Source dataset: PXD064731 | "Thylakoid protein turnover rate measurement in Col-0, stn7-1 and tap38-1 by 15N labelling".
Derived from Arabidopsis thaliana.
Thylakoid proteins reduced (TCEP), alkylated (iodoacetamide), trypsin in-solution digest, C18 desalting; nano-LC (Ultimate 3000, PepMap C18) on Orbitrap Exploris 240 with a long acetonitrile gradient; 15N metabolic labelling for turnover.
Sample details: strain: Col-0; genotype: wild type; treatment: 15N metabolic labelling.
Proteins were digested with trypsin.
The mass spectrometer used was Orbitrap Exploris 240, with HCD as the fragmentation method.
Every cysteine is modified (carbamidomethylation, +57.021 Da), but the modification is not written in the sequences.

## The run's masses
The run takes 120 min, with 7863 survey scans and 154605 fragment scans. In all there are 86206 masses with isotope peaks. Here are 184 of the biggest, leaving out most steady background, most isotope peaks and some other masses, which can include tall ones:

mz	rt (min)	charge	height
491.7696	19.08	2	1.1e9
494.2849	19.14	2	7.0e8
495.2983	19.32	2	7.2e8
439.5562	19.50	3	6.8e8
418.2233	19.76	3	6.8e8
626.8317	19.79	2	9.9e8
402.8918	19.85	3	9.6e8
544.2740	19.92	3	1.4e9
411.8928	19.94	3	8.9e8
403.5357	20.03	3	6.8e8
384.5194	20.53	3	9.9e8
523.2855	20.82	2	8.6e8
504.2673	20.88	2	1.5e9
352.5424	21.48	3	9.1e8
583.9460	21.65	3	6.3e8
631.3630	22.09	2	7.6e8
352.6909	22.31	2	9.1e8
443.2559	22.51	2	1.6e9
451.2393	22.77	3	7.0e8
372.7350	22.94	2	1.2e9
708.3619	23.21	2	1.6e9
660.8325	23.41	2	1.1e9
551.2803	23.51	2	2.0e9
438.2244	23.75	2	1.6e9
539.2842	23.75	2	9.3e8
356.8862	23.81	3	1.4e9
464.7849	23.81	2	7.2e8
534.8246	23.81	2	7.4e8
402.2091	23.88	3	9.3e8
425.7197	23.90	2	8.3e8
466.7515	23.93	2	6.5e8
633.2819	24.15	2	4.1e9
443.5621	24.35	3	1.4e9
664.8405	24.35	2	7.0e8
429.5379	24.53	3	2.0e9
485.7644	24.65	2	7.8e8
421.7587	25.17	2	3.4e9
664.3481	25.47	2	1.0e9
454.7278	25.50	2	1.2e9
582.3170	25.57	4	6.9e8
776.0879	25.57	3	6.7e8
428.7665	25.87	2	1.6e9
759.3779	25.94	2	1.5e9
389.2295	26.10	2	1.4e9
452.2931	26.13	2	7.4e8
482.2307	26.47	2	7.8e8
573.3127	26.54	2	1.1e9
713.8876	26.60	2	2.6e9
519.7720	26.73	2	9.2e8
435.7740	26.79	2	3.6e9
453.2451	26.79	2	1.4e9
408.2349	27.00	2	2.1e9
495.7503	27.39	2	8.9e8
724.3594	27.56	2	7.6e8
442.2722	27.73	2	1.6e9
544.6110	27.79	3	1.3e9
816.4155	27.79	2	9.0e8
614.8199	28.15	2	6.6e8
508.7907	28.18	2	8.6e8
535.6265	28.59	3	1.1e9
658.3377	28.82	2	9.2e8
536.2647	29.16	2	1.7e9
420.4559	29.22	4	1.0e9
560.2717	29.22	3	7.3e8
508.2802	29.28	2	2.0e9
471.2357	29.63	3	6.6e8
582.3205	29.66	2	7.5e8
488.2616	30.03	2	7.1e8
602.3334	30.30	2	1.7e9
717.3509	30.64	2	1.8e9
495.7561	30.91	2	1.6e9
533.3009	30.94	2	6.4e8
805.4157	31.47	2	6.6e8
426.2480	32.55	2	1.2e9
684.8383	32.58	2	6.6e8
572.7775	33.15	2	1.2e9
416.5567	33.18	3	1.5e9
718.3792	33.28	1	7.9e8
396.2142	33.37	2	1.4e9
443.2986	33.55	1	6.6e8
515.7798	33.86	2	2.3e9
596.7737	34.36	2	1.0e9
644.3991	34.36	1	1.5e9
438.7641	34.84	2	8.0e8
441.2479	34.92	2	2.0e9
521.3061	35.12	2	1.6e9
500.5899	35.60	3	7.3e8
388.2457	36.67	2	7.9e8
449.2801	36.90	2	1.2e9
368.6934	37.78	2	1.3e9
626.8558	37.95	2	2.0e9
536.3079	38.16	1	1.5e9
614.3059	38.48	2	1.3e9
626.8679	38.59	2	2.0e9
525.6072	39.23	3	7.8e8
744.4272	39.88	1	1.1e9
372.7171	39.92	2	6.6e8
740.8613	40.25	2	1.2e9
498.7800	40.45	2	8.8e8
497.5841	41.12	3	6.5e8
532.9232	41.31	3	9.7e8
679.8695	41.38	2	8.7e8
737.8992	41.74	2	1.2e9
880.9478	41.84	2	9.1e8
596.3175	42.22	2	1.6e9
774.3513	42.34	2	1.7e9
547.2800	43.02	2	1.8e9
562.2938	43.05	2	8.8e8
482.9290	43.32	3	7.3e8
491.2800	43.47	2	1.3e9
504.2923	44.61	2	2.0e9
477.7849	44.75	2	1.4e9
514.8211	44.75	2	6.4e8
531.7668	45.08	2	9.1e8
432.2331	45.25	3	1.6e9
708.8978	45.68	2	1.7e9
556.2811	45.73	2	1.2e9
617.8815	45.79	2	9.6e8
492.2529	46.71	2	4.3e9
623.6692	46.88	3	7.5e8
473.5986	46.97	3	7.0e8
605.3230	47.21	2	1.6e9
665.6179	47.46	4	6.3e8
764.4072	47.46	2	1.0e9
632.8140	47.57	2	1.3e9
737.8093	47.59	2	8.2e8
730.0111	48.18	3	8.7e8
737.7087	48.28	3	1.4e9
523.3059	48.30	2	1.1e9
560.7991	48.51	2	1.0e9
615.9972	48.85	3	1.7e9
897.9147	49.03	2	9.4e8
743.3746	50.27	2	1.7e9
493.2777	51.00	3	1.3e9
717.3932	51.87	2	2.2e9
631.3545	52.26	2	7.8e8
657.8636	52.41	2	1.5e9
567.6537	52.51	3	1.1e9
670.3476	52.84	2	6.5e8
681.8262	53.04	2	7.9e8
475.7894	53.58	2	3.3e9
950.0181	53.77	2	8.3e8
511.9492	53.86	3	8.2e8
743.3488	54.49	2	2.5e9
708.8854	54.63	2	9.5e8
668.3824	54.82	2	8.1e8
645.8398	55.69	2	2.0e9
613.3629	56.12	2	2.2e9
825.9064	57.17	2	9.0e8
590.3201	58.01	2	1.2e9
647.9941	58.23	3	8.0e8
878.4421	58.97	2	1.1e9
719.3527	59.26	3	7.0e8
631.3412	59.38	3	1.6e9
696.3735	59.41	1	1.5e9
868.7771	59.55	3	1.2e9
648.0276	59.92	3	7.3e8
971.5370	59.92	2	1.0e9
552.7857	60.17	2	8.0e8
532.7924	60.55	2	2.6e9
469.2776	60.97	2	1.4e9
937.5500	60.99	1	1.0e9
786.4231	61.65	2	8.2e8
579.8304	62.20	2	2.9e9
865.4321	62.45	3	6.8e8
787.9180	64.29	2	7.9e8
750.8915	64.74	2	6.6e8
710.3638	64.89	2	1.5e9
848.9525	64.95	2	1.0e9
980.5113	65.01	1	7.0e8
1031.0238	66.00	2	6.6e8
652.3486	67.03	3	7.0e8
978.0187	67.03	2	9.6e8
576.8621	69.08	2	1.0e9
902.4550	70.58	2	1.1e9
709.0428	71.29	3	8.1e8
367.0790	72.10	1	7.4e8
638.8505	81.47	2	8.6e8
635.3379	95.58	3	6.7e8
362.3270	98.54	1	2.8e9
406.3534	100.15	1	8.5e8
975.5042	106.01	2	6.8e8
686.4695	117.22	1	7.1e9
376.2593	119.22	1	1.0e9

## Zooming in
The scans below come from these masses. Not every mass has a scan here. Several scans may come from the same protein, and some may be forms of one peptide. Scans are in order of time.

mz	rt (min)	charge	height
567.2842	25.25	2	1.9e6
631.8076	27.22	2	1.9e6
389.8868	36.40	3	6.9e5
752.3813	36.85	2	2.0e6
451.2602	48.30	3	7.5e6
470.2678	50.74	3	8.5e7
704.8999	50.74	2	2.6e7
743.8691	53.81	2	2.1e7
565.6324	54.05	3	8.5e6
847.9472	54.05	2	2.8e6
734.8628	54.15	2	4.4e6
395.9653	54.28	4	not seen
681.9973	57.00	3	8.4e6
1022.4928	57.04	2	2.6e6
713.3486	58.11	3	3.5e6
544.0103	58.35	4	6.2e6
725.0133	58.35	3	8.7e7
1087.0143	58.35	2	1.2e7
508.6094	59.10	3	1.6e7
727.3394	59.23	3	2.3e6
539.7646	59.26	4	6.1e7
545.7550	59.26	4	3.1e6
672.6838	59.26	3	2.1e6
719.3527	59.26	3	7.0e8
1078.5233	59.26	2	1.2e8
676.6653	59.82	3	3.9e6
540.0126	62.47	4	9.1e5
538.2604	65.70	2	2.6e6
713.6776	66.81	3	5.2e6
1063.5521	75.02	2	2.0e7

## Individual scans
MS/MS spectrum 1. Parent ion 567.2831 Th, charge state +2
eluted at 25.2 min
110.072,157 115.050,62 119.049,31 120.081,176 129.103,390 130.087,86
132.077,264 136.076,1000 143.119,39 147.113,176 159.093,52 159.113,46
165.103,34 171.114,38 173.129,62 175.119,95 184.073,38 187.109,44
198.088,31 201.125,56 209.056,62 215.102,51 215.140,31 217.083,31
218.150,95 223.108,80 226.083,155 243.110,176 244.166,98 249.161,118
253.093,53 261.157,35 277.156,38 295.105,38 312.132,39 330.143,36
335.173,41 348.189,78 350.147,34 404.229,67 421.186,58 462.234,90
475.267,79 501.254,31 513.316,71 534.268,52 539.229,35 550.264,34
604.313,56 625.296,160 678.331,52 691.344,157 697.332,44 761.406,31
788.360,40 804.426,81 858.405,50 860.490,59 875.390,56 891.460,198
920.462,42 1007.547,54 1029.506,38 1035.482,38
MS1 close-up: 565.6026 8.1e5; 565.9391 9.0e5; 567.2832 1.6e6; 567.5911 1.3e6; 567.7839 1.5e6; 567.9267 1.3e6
Best candidate: NQSLSEAWAK (99%)
Explained peaks:
y1 147.113
y2 218.150
y3 404.229
y4 475.267
y5 604.313
y6 691.344
y7 804.426
y8 891.460
b2 243.110
b3 330.143
y1-H2O 129.103
y1-NH3 130.087
y2-NH3 201.125
y9-H2O++ 501.254
b2-NH3 226.083
b3-H2O 312.132
imm. W 159.093

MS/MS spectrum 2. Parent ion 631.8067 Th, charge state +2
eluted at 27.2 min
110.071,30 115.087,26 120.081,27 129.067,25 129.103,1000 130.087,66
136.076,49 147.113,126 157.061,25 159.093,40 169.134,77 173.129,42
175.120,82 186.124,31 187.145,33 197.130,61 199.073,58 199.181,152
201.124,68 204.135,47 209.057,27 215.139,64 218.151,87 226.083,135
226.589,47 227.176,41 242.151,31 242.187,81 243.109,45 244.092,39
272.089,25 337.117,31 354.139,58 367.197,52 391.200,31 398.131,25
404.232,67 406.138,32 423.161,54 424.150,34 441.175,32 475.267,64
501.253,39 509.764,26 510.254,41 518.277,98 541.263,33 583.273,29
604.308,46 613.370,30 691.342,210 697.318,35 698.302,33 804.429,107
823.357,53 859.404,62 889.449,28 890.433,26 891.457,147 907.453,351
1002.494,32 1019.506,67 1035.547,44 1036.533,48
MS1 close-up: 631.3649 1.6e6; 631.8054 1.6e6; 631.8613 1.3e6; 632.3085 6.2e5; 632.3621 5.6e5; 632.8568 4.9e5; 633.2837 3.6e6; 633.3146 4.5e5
Against scan 1, this peptide measures about 129.05 Da heavier. Shared peaks include that scan's y1, y2, y3, y4, y5, y6, y7 and y8.
Best candidate: ENQSLSEAWAK (99%)
Explained peaks:
y1 147.113
y2 218.151
y3 404.232
y4 475.267
y5 604.308
y6 691.342
y7 804.429
y8 891.457
y9 1019.506
y9++ 510.254
b2 244.092
y1-H2O 129.103
y1-NH3 130.087
y2-NH3 201.124
y9-NH3 1002.494
y9-H2O++ 501.253
b2-H2O 226.083
b3-H2O 354.139
b4-H2O 441.175
imm. W 159.093

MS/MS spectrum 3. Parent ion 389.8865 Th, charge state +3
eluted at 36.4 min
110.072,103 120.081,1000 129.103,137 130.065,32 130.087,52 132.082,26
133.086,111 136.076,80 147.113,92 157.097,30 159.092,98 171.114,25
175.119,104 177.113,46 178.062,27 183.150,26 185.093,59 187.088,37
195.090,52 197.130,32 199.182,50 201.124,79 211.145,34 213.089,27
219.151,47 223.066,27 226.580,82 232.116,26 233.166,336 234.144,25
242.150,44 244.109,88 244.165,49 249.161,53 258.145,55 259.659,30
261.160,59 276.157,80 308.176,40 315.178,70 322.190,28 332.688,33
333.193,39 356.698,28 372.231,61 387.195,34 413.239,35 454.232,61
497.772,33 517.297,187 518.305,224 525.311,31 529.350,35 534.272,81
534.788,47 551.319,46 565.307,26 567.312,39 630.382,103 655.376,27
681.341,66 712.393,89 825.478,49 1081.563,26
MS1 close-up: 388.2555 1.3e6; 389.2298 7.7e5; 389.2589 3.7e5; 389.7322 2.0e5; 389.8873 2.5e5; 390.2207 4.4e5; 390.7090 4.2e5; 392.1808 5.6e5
Best candidate: VGWLGHPVFR (99%)
Explained peaks:
y1 175.119
y2 322.190
y4 518.305
y4++ 259.659
y5 655.376
y6 712.393
y6++ 356.698
y7 825.478
y7++ 413.239
y9++ 534.788
b2 157.097
y8-NH3++ 497.772
a2 129.103
a3 315.178
int LG 171.114
int PV 197.130
int GW 244.109
imm. H 110.072
imm. F 120.081
imm. W 159.092

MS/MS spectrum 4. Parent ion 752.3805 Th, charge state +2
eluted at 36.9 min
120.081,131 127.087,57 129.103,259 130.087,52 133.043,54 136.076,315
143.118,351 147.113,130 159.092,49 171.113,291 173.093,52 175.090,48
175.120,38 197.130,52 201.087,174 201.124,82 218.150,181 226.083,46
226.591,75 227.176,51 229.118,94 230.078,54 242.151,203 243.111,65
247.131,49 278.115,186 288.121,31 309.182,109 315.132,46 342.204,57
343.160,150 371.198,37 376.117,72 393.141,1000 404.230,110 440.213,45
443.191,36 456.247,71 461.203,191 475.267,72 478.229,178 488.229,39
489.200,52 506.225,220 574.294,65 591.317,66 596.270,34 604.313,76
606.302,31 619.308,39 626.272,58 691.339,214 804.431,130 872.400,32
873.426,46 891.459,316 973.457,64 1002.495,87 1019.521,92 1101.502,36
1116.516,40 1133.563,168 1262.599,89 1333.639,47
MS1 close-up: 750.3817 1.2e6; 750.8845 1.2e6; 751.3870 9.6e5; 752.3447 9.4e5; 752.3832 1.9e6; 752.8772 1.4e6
Against scan 2, the neutral mass is about 241.15 Da heavier. The peaks in common include scan 2's y2, y3, y4, y5, y6, y7, y8 and y9.
Best candidate: GLAENQSLSEAWAK (99%)
Explained peaks:
y1 147.113
y2 218.150
y3 404.230
y4 475.267
y5 604.313
y6 691.339
y7 804.431
y8 891.459
y9 1019.521
y10 1133.563
y11 1262.599
y12 1333.639
b2 171.113
b3 242.151
b4 371.198
y1-H2O 129.103
y1-NH3 130.087
y2-NH3 201.124
y9-NH3 1002.495
b6-NH3 596.270
a2 143.118
int SEA 288.121
int AEN 315.132
int AENQ 443.191
imm. W 159.092

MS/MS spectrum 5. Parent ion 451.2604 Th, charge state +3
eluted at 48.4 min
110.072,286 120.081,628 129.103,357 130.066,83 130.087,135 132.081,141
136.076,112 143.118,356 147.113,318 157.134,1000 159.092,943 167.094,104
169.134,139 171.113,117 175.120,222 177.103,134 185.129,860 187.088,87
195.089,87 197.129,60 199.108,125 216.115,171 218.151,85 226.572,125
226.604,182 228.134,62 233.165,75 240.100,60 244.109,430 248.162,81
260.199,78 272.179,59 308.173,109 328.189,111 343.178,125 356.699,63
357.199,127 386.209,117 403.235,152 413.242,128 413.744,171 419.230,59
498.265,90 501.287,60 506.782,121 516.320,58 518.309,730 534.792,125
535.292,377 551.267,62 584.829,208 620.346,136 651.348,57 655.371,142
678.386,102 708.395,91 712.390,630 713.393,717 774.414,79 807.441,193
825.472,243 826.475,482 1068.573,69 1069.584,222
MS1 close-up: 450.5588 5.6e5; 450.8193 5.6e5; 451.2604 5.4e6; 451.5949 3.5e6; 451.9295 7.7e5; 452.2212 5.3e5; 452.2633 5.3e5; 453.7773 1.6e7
Compared with scan 3, this peptide measures about 184.12 Da heavier. Shared peaks include that scan's y1, y4, y5, y6, y6++, y7, y7++ and y9++.
Best candidate: IAVGWLGHPVFR (99%)
Explained peaks:
y1 175.120
y4 518.309
y5 655.371
y5++ 328.189
y6 712.390
y6++ 356.699
y7 825.472
y7++ 413.242
y9 1068.573
y9++ 534.792
b2 185.129
y4-NH3 501.287
a2 157.134
int AV-CO 143.118
int GH-CO 167.094
int PV-CO 169.134
int AV 171.113
int GH 195.089
int PV 197.129
int GW-CO 216.115
int AVG 228.134
int GW 244.109
int LGH 308.173
int VGW 343.178
imm. H 110.072
imm. F 120.081
imm. W 159.092

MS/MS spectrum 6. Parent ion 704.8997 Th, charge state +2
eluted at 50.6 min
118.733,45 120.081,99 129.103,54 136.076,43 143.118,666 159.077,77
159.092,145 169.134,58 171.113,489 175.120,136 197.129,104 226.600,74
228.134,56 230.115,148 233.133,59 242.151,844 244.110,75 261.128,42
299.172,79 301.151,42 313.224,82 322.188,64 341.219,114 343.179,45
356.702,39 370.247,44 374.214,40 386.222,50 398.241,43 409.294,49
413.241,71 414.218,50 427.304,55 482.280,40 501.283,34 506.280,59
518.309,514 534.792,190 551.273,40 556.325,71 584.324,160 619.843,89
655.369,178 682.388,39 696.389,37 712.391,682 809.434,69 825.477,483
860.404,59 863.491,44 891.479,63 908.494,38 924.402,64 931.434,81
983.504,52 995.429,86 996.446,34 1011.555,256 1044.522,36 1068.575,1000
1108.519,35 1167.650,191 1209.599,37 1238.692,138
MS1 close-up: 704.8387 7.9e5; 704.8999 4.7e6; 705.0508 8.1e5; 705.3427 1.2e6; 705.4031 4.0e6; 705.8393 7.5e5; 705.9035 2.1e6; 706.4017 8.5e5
Relative to scan 5, the neutral mass is about 57.03 Da heavier. Shared peaks include scan 5's y4, y5, y6, y6++, y7, y7++, y9 and y9++. Moved by the same mass: scan 5's b2 to 242.151 (b3 here).
Best candidate: GIAVGWLGHPVFR (99%)
Explained peaks:
y1 175.120
y2 322.188
y4 518.309
y5 655.369
y6 712.391
y6++ 356.702
y7 825.477
y7++ 413.241
y8 1011.555
y8++ 506.280
y9 1068.575
y9++ 534.792
y10 1167.650
y11 1238.692
y11++ 619.843
b2 171.113
b3 242.151
b4 341.219
b5 398.241
b6 584.324
b9 891.479
y4-NH3 501.283
a2 143.118
a4 313.224
a5 370.247
a6 556.325
a9 863.491
parent-NH3++ 696.389
int PV-CO 169.134
int PV 197.129
int AVG 228.134
int GW 244.110
int VGW 343.179
imm. F 120.081
imm. W 159.092

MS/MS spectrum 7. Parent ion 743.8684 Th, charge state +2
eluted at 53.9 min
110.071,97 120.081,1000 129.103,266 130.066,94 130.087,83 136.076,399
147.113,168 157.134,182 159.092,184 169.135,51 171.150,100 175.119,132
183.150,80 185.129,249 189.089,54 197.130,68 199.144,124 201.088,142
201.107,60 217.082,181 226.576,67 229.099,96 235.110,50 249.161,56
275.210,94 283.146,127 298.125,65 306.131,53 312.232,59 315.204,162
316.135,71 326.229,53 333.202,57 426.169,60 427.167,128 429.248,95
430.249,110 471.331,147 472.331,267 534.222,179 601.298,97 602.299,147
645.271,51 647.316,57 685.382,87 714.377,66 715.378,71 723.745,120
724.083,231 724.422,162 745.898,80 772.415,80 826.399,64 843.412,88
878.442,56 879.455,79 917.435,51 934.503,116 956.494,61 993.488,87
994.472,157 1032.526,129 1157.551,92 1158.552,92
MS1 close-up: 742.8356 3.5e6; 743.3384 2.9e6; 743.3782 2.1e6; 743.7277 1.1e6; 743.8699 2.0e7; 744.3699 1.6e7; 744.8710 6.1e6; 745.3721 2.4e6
Best candidate: LAFYDYIGN(+0.98)NPAK (80%)
Explained peaks:
y1 147.113
y3 315.204
y4 429.248
y6 601.298
y7 714.377
b2 185.129
y1-H2O 129.103
y1-NH3 130.087
a2 157.134
int FYD 426.169
imm. F 120.081
imm. Y 136.076

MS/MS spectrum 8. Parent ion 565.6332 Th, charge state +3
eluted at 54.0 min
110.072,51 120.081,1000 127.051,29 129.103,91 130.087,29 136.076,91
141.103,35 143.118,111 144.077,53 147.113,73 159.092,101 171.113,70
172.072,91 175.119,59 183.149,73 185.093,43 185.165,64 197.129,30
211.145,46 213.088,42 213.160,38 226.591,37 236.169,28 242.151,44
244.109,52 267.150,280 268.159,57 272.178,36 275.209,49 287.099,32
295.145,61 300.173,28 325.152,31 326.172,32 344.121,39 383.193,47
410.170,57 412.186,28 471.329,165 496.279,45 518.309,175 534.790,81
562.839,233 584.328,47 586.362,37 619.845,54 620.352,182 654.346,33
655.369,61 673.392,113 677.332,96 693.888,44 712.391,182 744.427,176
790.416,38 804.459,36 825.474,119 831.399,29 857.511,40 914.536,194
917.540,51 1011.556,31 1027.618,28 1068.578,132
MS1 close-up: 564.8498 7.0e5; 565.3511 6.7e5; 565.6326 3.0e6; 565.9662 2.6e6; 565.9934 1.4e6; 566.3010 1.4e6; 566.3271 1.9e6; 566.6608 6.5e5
Relative to scan 6, this peptide measures about 286.09 Da heavier. Shared peaks include that scan's y4, y5, y6, y7, y8, y9, y9++ and y11++.
Best candidate: NGDGIAVGWLGHPVFR (99%)
Explained peaks:
y1 175.119
y4 518.309
y5 655.369
y6 712.391
y7 825.474
y8 1011.556
y9 1068.578
y9++ 534.790
y10++ 584.328
y11++ 619.845
b2 172.072
b3 287.099
b4 344.121
a2 144.077
int GI-CO 143.118
int GI 171.113
int PV 197.129
int GIA 242.151
int GW 244.109
int WL-CO 272.178
int WL 300.173
imm. H 110.072
imm. F 120.081
imm. W 159.092

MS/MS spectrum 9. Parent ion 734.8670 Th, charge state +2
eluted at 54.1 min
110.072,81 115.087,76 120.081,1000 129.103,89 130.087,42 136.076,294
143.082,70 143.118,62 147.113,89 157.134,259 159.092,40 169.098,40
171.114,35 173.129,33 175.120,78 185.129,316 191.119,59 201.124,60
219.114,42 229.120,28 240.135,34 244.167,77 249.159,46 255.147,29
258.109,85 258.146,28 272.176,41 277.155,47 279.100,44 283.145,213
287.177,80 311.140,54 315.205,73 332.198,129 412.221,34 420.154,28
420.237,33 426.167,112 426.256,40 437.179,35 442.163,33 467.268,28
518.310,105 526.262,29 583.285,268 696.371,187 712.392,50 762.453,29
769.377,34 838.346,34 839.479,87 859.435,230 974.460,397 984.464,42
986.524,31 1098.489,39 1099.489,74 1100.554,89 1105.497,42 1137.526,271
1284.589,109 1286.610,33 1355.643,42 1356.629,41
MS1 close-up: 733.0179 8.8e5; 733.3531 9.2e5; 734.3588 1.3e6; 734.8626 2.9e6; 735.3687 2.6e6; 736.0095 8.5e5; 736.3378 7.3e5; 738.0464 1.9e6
Best candidate: LAFYDYIGNN(-17.03)PAK (50%) or LAFYDYIGN(-17.03)NPAK (25%)
Same sequence; the site is what is uncertain.
Explained peaks, taking the likeliest candidate:
y1 147.113
y3 315.205
y4 412.221
y5 526.262
y6 583.285
y7 696.371
y8 859.435
y9 974.460
y10 1137.526
y11 1284.589
y12 1355.643
b2 185.129
b3 332.198
y1-H2O 129.103
y1-NH3 130.087
y2-NH3 201.124
a2 157.134
int IG-CO 143.118
int PA 169.098
int IG 171.114
int AF-CO 191.119
int AF 219.114
int YI-CO 249.159
int YI 277.155
int YD 279.100
int FY-CO 283.145
int FY 311.140
int FYD 426.167
int YDY 442.163
imm. F 120.081
imm. Y 136.076

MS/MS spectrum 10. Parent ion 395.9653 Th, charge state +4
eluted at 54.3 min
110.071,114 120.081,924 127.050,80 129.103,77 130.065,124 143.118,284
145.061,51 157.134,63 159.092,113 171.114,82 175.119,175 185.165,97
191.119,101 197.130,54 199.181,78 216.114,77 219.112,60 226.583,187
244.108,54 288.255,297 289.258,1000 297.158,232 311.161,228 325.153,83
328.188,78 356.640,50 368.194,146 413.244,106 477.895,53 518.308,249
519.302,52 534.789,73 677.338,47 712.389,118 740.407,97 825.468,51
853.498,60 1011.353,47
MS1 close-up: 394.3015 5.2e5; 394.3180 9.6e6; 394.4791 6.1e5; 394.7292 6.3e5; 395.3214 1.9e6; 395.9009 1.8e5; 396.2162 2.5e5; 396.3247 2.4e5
Relative to scan 8, the neutral mass is about 114.05 Da lighter. Recurring here: that scan's y1, y4, y6, y7 and y9++.
Best candidate: GDGIAVGWLGHPVFR (90%)
Explained peaks:
y1 175.119
y4 518.308
y5++ 328.188
y6 712.389
y7 825.468
y7++ 413.244
y9++ 534.789
b4-H2O 325.153
a2 145.061
imm. H 110.071
imm. F 120.081
imm. W 159.092

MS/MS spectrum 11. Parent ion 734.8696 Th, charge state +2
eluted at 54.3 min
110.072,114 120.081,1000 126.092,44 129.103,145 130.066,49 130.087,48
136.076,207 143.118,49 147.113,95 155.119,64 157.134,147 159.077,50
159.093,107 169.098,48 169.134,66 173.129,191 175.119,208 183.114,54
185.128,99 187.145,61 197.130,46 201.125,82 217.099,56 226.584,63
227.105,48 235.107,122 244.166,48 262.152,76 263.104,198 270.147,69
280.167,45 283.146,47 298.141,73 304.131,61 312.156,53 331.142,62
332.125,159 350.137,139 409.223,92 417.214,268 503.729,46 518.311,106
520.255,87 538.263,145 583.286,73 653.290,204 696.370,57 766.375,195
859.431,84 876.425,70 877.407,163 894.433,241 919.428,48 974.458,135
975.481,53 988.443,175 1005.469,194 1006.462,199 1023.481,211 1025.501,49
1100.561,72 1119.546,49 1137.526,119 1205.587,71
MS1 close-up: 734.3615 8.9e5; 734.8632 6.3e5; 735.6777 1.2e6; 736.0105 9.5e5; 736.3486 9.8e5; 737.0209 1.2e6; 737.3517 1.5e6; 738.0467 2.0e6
Best candidate: LAFYDYIGN(-17.03)NPAK (15%) or LAFYDYIGNN(-17.03)PAK (15%)
Same sequence; the site is what is uncertain.
Explained peaks, taking the likeliest candidate:
y1 147.113
y6 583.286
y7 696.370
y8 859.431
y9 974.458
y10 1137.526
b2 185.128
y1-H2O 129.103
y1-NH3 130.087
y2-NH3 201.125
a2 157.134
imm. F 120.081
imm. Y 136.076

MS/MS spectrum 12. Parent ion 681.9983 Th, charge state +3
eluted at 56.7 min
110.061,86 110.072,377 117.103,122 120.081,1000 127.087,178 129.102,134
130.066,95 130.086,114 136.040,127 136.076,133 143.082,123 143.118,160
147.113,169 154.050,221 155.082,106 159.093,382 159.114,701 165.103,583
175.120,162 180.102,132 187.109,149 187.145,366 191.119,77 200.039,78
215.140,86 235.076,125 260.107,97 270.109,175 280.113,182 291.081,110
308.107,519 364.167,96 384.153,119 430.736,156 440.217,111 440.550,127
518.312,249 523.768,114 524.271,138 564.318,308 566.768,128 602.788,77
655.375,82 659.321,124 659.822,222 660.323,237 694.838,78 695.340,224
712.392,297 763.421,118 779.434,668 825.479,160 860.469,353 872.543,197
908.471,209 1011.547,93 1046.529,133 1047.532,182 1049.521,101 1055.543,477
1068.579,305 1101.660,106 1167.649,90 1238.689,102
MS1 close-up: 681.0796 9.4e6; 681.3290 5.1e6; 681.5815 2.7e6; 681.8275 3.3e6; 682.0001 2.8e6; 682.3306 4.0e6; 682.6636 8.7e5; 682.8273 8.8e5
Against scan 8, this peptide measures about 349.10 Da heavier. The peaks in common include scan 8's y1, y4, y5, y6, y7 and y9.
Best candidate: SM(+15.99)DNGDGIAVGWLGHPVFR (99%)
Explained peaks:
y1 175.120
y4 518.312
y5 655.375
y6 712.392
y7 825.479
y9 1068.579
y10 1167.649
y11 1238.689
b2 235.076
imm. H 110.072
imm. F 120.081
imm. W 159.093

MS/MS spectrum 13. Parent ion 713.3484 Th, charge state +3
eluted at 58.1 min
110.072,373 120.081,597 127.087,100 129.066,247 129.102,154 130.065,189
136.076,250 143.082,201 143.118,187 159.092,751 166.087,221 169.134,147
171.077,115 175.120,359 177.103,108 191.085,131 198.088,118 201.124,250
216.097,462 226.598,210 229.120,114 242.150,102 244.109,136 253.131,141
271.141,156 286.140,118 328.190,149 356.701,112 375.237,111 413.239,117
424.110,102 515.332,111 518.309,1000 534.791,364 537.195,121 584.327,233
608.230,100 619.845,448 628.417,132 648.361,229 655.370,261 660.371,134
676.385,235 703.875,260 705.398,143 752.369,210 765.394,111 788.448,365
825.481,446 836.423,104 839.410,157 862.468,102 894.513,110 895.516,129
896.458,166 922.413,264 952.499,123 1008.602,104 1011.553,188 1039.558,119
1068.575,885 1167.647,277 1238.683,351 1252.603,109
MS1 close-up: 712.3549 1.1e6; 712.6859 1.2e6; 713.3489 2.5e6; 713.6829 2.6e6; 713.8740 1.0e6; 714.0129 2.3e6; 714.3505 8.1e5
Best candidate: AGSMDNGD(-18.01)GIAVGWLGHPVFR (45%) or AGSMD(-18.01)NGDGIAVGWLGHPVFR (40%)
Same sequence; the site is what is uncertain.
Explained peaks, taking the likeliest candidate:
y1 175.120
y4 518.309
y5 655.370
y5++ 328.190
y6++ 356.701
y7 825.481
y7++ 413.239
y8 1011.553
y9 1068.575
y9++ 534.791
y10 1167.647
y10++ 584.327
y11 1238.683
y11++ 619.845
y12++ 676.385
y17++ 896.458
b2 129.066
b3 216.097
b3-H2O 198.088
int GIA 242.150
int GW 244.109
imm. H 110.072
imm. F 120.081
imm. W 159.092

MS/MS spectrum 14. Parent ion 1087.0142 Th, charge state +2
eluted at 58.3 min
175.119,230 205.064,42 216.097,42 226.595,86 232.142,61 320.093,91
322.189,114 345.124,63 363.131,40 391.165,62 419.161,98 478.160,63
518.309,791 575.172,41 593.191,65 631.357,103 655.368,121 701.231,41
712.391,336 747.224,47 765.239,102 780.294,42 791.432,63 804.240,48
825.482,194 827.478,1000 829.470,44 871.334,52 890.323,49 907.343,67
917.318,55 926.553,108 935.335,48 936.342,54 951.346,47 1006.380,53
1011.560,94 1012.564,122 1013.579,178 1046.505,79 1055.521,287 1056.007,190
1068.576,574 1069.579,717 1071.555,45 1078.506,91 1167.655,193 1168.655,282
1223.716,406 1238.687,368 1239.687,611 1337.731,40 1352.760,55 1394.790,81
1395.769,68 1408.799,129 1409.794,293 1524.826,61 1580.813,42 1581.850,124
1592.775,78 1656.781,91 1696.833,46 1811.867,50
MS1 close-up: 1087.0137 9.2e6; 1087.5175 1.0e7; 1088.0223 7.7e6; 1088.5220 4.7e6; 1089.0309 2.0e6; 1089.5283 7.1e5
Relative to scan 12, this peptide measures about 129.04 Da heavier. Recurring here: that scan's y1, y4, y5, y6, y7, y9, y10 and y11.
Best candidate: AGSM(+15.99)DN(+0.98)GDGIAVGWLGHPVFR (99%)
Explained peaks:
y1 175.119
y2 322.189
y4 518.309
y5 655.368
y6 712.391
y7 825.482
y8 1011.560
y9 1068.576
y10 1167.655
y11 1238.687
y13 1408.799
y15 1580.813
b3 216.097
b4 363.131
b5 478.160
b6 593.191
b8 765.239
b10 935.335
b11 1006.380
b4-H2O 345.124
b6-H2O 575.172
b8-H2O 747.224
b9-H2O 804.240
b10-H2O 917.318
a10 907.343
parent-NH3++ 1078.506
b10 iso1 936.342
y9 iso1 1069.579

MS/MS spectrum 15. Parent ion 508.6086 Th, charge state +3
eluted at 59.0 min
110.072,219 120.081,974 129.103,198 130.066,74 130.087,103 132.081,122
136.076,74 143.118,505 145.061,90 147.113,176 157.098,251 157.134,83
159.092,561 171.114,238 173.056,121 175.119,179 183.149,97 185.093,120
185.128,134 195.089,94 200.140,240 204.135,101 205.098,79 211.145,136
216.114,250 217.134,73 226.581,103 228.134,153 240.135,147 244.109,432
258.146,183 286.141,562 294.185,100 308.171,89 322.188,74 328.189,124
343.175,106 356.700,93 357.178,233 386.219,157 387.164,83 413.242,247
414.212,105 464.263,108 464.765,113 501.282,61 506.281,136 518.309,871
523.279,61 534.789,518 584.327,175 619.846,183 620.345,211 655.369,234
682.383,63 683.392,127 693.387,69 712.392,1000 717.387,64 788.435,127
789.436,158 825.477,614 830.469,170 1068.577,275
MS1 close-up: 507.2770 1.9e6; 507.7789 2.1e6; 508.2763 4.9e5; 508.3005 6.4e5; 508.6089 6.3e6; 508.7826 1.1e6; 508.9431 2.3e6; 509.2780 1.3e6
Relative to scan 10, the neutral mass is about 57.03 Da lighter. The peaks in common include that scan's y1, y4, y5++, y6, y7, y7++ and y9++.
Best candidate: DGIAVGWLGHPVFR (99%)
Explained peaks:
y1 175.119
y2 322.188
y4 518.309
y5 655.369
y5++ 328.189
y6 712.392
y6++ 356.700
y7 825.477
y7++ 413.242
y8++ 506.281
y9 1068.577
y9++ 534.789
y10++ 584.327
y11++ 619.846
b2 173.056
b3 286.141
b4 357.178
y4-NH3 501.282
a2 145.061
a3 258.146
int VG-CO 129.103
int GI-CO 143.118
int VG 157.098
int IA-CO 157.134
int GI 171.114
int IA 185.128
int GH 195.089
int GW-CO 216.114
int AVG 228.134
int GW 244.109
int LGH 308.171
int VGW 343.175
int AVGW 414.212
imm. H 110.072
imm. F 120.081
imm. W 159.092
y11++ iso1 620.345

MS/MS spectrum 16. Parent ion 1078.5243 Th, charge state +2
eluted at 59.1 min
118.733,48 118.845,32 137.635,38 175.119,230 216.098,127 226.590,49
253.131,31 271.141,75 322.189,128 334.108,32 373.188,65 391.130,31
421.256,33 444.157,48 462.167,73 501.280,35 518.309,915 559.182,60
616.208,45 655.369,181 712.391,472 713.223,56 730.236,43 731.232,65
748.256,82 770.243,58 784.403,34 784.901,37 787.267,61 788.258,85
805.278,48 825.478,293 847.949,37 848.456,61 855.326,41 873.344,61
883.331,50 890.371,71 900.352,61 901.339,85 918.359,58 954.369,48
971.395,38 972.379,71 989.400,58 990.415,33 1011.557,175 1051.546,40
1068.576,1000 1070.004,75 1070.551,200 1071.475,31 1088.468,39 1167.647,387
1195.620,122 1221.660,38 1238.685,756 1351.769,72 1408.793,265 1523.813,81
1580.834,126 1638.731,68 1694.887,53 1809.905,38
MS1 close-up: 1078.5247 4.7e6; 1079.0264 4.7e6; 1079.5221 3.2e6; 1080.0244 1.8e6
Relative to scan 8, this peptide measures about 461.16 Da heavier. Shared peaks include that scan's y1, y4, y5, y6, y7, y8 and y9. Shifted by that mass: scan 8's b3 to 748.256 (b8 here), b4 to 805.278 (b9 here).
Best candidate: AGSMDNGDGIAVGWLGHPVFR (99%)
Explained peaks:
y1 175.119
y2 322.189
y3 421.256
y4 518.309
y5 655.369
y6 712.391
y7 825.478
y8 1011.557
y9 1068.576
y10 1167.647
y11 1238.685
y12 1351.769
y13 1408.793
y14 1523.813
y15 1580.834
y16 1694.887
y16++ 847.949
y17 1809.905
b3 216.098
b5 462.167
b8 748.256
b9 805.278
b10 918.359
b11 989.400
b12 1088.468
b17 1638.731
y4-NH3 501.280
y9-NH3 1051.546
y11-NH3 1221.660
b5-H2O 444.157
b6-NH3 559.182
b7-NH3 616.208
b8-NH3 731.232
b9-H2O 787.267
b9-NH3 788.258
b10-H2O 900.352
b10-NH3 901.339
b11-H2O 971.395
b11-NH3 972.379
a10 890.371
parent-NH3++ 1070.004
int SMD 334.108
int GSMD 391.130
y16++ iso1 848.456

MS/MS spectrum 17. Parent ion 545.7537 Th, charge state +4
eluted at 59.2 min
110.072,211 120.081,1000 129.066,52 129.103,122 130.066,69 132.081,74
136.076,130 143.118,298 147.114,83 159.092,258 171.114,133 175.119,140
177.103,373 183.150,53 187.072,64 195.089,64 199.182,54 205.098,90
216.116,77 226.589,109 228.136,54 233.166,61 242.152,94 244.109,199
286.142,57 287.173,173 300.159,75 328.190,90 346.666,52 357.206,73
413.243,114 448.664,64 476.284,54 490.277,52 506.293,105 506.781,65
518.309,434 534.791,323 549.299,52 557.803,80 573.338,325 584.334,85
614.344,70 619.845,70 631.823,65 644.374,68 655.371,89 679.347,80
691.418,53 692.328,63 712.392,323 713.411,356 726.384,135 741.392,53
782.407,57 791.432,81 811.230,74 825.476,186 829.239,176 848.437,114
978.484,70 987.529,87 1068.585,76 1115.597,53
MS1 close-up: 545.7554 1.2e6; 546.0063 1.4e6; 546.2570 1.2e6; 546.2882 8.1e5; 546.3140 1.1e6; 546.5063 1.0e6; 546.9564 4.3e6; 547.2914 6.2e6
Compared with scan 16, the neutral mass is about 23.95 Da heavier. Shared peaks include scan 16's y1, y4, y5, y6, y7 and y9. Shifted by that mass: scan 16's b9 to 829.239.
Best candidate: AGSMDNGDGIAVGWLGHPVFR with an aluminium ion in place of three protons (+23.958 Da); the site is not settled (90%)
Explained peaks:
y1 175.119
y4 518.309
y5 655.371
y5++ 328.190
y6 712.392
y7 825.476
y7++ 413.243
y9 1068.585
y9++ 534.791
y10++ 584.334
y11++ 619.845
b2 129.066
b9 829.239
y15-NH3++ 782.407
b9-H2O 811.230
int GI-CO 143.118
int GI 171.114
int GH 195.089
int GW-CO 216.116
int AVG 228.136
int GIA 242.152
int GW 244.109
int DGI 286.142
imm. H 110.072
imm. F 120.081
imm. W 159.092

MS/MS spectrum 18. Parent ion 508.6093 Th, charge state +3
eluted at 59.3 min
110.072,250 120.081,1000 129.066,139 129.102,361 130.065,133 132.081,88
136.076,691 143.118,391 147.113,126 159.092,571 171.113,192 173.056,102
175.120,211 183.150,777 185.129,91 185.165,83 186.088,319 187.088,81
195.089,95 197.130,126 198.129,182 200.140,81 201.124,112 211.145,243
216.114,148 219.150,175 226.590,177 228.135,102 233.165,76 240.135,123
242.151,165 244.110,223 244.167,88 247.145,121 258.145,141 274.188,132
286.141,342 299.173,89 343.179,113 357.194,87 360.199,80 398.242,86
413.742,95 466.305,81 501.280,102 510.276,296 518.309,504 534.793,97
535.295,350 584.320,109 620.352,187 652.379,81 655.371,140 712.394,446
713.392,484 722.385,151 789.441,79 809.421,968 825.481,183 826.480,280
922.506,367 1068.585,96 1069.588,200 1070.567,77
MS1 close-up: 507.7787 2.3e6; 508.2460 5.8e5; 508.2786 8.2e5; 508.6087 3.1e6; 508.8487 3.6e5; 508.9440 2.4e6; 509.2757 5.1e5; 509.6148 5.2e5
The same precursor as scan 15 and at about the same time. Recurring here: scan 15's y1, y4, y5, y6, y7, y9, y9++ and y10++.
Best candidate: DGIAVGWLGHPVFR (99%)
Explained peaks:
y1 175.120
y4 518.309
y5 655.371
y6 712.394
y7 825.481
y9 1068.585
y9++ 534.793
y10++ 584.320
b2 173.056
b3 286.141
y4-NH3 501.280
a3 258.145
int AVG 228.135
int GIA 242.151
int VGW 343.179
int GWL 357.194
imm. H 110.072
imm. F 120.081
imm. W 159.092

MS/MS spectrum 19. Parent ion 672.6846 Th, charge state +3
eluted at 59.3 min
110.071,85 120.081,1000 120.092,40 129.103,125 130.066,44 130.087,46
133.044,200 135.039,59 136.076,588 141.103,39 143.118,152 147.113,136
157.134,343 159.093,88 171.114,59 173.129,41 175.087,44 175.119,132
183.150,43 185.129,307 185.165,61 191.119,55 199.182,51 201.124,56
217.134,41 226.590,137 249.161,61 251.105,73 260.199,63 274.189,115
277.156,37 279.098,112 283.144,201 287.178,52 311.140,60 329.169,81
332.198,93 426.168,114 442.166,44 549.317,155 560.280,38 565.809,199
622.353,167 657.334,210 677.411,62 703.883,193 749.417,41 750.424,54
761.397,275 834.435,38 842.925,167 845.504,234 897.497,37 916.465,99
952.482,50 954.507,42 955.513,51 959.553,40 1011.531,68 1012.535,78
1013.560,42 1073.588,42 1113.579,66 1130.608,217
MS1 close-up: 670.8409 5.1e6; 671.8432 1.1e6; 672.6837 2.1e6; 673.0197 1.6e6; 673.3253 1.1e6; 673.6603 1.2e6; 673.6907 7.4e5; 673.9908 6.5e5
Best candidate: LAFYDYIGNNPAKGGLFR (99%)
Explained peaks:
y1 175.119
y5 549.317
y6 677.411
y8 845.504
y9 959.553
y10 1073.588
y11 1130.608
y11++ 565.809
y12++ 622.353
y13++ 703.883
y14++ 761.397
y15++ 842.925
y16++ 916.465
b2 185.129
b3 332.198
y11-NH3 1113.579
a2 157.134
int IG-CO 143.118
int IG 171.114
int YI-CO 249.161
int YD-CO 251.105
int YI 277.156
int YD 279.098
int FY-CO 283.144
int FY 311.140
int FYD 426.168
imm. F 120.081
imm. Y 136.076

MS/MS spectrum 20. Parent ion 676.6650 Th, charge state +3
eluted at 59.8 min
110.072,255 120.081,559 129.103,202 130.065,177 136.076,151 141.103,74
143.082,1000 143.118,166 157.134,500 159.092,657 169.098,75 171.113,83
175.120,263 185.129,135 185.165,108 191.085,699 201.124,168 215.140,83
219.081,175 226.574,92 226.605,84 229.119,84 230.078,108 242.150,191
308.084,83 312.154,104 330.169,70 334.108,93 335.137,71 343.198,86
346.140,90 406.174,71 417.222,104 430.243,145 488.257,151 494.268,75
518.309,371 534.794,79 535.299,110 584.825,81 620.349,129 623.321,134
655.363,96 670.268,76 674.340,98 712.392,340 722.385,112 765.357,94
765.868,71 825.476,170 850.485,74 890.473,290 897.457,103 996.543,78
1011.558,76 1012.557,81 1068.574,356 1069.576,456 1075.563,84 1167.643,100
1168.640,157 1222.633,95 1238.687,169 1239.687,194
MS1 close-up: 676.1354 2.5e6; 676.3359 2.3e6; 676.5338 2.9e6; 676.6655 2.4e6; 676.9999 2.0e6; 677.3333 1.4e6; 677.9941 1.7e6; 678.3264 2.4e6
Against scan 12, this peptide measures about 16.00 Da lighter. Shared peaks include that scan's y1, y4, y5, y6, y7, y9, y10 and y11. Moved by the same mass: that scan's b2 to 219.081.
Best candidate: SMDNGDGIAVGWLGHPVFR (99%)
Explained peaks:
y1 175.120
y4 518.309
y5 655.363
y6 712.392
y7 825.476
y8 1011.558
y9 1068.574
y9++ 534.794
y10 1167.643
y11 1238.687
b2 219.081
b3 334.108
a2 191.085
int GDG 230.078
int GIA 242.150
imm. H 110.072
imm. F 120.081
imm. W 159.092
y8 iso1 1012.557
y9 iso1 1069.576
y11 iso1 1239.687

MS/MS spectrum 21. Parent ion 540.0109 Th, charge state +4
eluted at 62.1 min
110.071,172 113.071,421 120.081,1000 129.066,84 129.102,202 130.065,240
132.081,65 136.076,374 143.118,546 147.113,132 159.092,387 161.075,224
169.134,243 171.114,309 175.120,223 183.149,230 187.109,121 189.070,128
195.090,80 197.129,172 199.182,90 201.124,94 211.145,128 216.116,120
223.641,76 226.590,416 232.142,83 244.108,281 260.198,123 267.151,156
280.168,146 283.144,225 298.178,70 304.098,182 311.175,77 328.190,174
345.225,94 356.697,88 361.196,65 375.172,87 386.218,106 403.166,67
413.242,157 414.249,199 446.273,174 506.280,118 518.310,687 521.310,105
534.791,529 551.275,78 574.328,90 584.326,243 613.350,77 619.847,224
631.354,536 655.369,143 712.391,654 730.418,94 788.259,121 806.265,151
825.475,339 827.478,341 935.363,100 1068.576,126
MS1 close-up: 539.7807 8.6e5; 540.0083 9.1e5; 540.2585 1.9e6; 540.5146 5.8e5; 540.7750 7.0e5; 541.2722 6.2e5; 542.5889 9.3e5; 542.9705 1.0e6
Against scan 16, this peptide measures about 0.98 Da heavier. Shared peaks include that scan's y1, y4, y5, y6, y7 and y9. Moved by the same mass: that scan's b9 to 806.265.
Best candidate: AGSMDN(+0.98)GDGIAVGWLGHPVFR (85%)
Explained peaks:
y1 175.120
y4 518.310
y5 655.369
y5++ 328.190
y6 712.391
y6++ 356.697
y7 825.475
y7++ 413.242
y8++ 506.280
y9 1068.576
y9++ 534.791
y10++ 584.326
y11++ 619.847
b2 129.066
b9 806.265
b9-H2O 788.259
int GI-CO 143.118
int PV-CO 169.134
int GI 171.114
int GH 195.090
int PV 197.129
int GW-CO 216.116
int GW 244.108
imm. H 110.071
imm. F 120.081
imm. W 159.092

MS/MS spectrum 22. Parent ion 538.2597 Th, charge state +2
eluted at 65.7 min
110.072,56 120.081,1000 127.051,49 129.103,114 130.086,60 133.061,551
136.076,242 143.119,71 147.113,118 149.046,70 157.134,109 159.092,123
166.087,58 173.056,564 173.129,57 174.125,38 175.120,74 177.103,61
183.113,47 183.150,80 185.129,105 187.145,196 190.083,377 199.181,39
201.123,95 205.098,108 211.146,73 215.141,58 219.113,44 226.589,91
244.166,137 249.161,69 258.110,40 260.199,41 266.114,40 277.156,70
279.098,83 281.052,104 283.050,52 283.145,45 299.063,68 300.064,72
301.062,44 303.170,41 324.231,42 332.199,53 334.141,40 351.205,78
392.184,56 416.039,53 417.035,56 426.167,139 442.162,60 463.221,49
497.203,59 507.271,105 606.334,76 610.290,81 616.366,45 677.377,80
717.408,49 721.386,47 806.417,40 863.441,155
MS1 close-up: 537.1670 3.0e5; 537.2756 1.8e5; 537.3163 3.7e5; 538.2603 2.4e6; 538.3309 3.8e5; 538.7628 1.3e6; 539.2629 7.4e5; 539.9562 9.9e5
Compared with scan 19, the neutral mass is about 940.53 Da lighter. Shared peaks include scan 19's b2 and b3. Moved by the same mass: scan 19's y10 to 133.061 (y1 here), y11 to 190.083 (y2 here).
Best candidate: LAFYDYIGN (99%)
Explained peaks:
y1 133.061
y2 190.083
y3 303.170
b2 185.129
b3 332.199
b5 610.290
y2-NH3 173.056
a2 157.134
int AF 219.113
int YI-CO 249.161
int YI 277.156
int YD 279.098
int DYI 392.184
int FYD 426.167
int YDY 442.162
int AFYD 497.203
imm. F 120.081
imm. Y 136.076

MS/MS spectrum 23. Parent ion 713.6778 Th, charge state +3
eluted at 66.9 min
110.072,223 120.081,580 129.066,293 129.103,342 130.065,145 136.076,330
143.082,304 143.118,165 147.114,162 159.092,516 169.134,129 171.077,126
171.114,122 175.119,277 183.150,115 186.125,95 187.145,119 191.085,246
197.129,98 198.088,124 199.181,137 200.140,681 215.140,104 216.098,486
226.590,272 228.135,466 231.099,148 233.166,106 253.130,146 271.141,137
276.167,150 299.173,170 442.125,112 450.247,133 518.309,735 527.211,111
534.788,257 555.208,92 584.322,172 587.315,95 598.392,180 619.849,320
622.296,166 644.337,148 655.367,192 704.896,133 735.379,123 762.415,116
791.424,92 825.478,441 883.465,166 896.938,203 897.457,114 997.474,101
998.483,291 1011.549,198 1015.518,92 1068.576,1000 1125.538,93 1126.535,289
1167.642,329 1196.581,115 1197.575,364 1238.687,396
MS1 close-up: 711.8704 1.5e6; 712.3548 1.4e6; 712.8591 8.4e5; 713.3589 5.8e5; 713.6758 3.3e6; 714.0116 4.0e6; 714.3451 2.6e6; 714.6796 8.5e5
Compared with scan 16, the neutral mass is about 17.02 Da lighter. Shared peaks include scan 16's y1, y4, y5, y7, y8, y9, y10 and y11.
Best candidate: AGSMDN(-17.03)GDGIAVGWLGHPVFR (70%)
Explained peaks:
y1 175.119
y4 518.309
y5 655.367
y7 825.478
y8 1011.549
y9 1068.576
y9++ 534.788
y10 1167.642
y10++ 584.322
y11 1238.687
y11++ 619.849
y13++ 704.896
y14++ 762.415
y17++ 896.938
b2 129.066
b3 216.098
y19-NH3++ 997.474
b3-H2O 198.088
int GI-CO 143.118
int PV-CO 169.134
int GI 171.114
int PV 197.129
int AVG 228.135
imm. H 110.072
imm. F 120.081
imm. W 159.092

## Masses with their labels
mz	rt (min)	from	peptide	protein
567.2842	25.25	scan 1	NQSLSEAWAK	psbB
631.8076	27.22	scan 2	ENQSLSEAWAK	psbB
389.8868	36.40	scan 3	VGWLGHPVFR	psbB
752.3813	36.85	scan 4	GLAENQSLSEAWAK	psbB
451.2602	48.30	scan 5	IAVGWLGHPVFR	psbB
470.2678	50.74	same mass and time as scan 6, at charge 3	GIAVGWLGHPVFR	psbB
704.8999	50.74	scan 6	GIAVGWLGHPVFR	psbB
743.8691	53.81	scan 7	LAFYDYIGN(+0.98)NPAK (uncertain)	psbB, if the peptide is right
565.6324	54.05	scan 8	NGDGIAVGWLGHPVFR	psbB
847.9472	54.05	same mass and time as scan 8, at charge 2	NGDGIAVGWLGHPVFR	psbB
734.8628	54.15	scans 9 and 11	LAFYDYIGNN(-17.03)PAK (only a guess)	psbB, if the peptide is right
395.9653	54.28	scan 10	GDGIAVGWLGHPVFR	psbB
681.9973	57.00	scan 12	SM(+15.99)DNGDGIAVGWLGHPVFR	psbB
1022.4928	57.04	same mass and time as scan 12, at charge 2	SM(+15.99)DNGDGIAVGWLGHPVFR	psbB
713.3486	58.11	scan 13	AGSMDNGD(-18.01)GIAVGWLGHPVFR (site uncertain)	psbB
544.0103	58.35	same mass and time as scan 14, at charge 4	AGSM(+15.99)DN(+0.98)GDGIAVGWLGHPVFR	psbB
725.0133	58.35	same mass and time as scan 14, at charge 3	AGSM(+15.99)DN(+0.98)GDGIAVGWLGHPVFR	psbB
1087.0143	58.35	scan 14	AGSM(+15.99)DN(+0.98)GDGIAVGWLGHPVFR	psbB
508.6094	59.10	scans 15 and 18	DGIAVGWLGHPVFR	psbB
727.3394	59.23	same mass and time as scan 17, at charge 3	AGSMDNGDGIAVGWLGHPVFR + an aluminium ion in place of three protons (+23.958 Da) (site open)	psbB
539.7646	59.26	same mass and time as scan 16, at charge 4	AGSMDNGDGIAVGWLGHPVFR	psbB
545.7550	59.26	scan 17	AGSMDNGDGIAVGWLGHPVFR with an aluminium ion in place of three protons (+23.958 Da); the site is not settled	psbB
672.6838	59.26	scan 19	LAFYDYIGNNPAKGGLFR	psbB
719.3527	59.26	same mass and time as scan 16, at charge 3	AGSMDNGDGIAVGWLGHPVFR	psbB
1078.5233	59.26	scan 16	AGSMDNGDGIAVGWLGHPVFR	psbB
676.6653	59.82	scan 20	SMDNGDGIAVGWLGHPVFR	psbB
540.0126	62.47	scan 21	AGSMDN(+0.98)GDGIAVGWLGHPVFR	psbB
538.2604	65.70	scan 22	LAFYDYIGN	psbB
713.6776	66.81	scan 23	AGSMDN(-17.03)GDGIAVGWLGHPVFR (uncertain)	psbB, if the peptide is right
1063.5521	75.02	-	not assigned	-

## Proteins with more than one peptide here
- Scans 1, 2, 3, 4, 5, 6, 8, 10, 12, 13, 14, 15, 16, 17, 18, 19, 20, 21 and 22: 13 peptides of Photosystem II CP47 reaction center protein (psbB, P56777). These scans cover residues 291-304 and 309-347 of its 508 residues. Scans 7, 9, 11 and 23 may belong here too.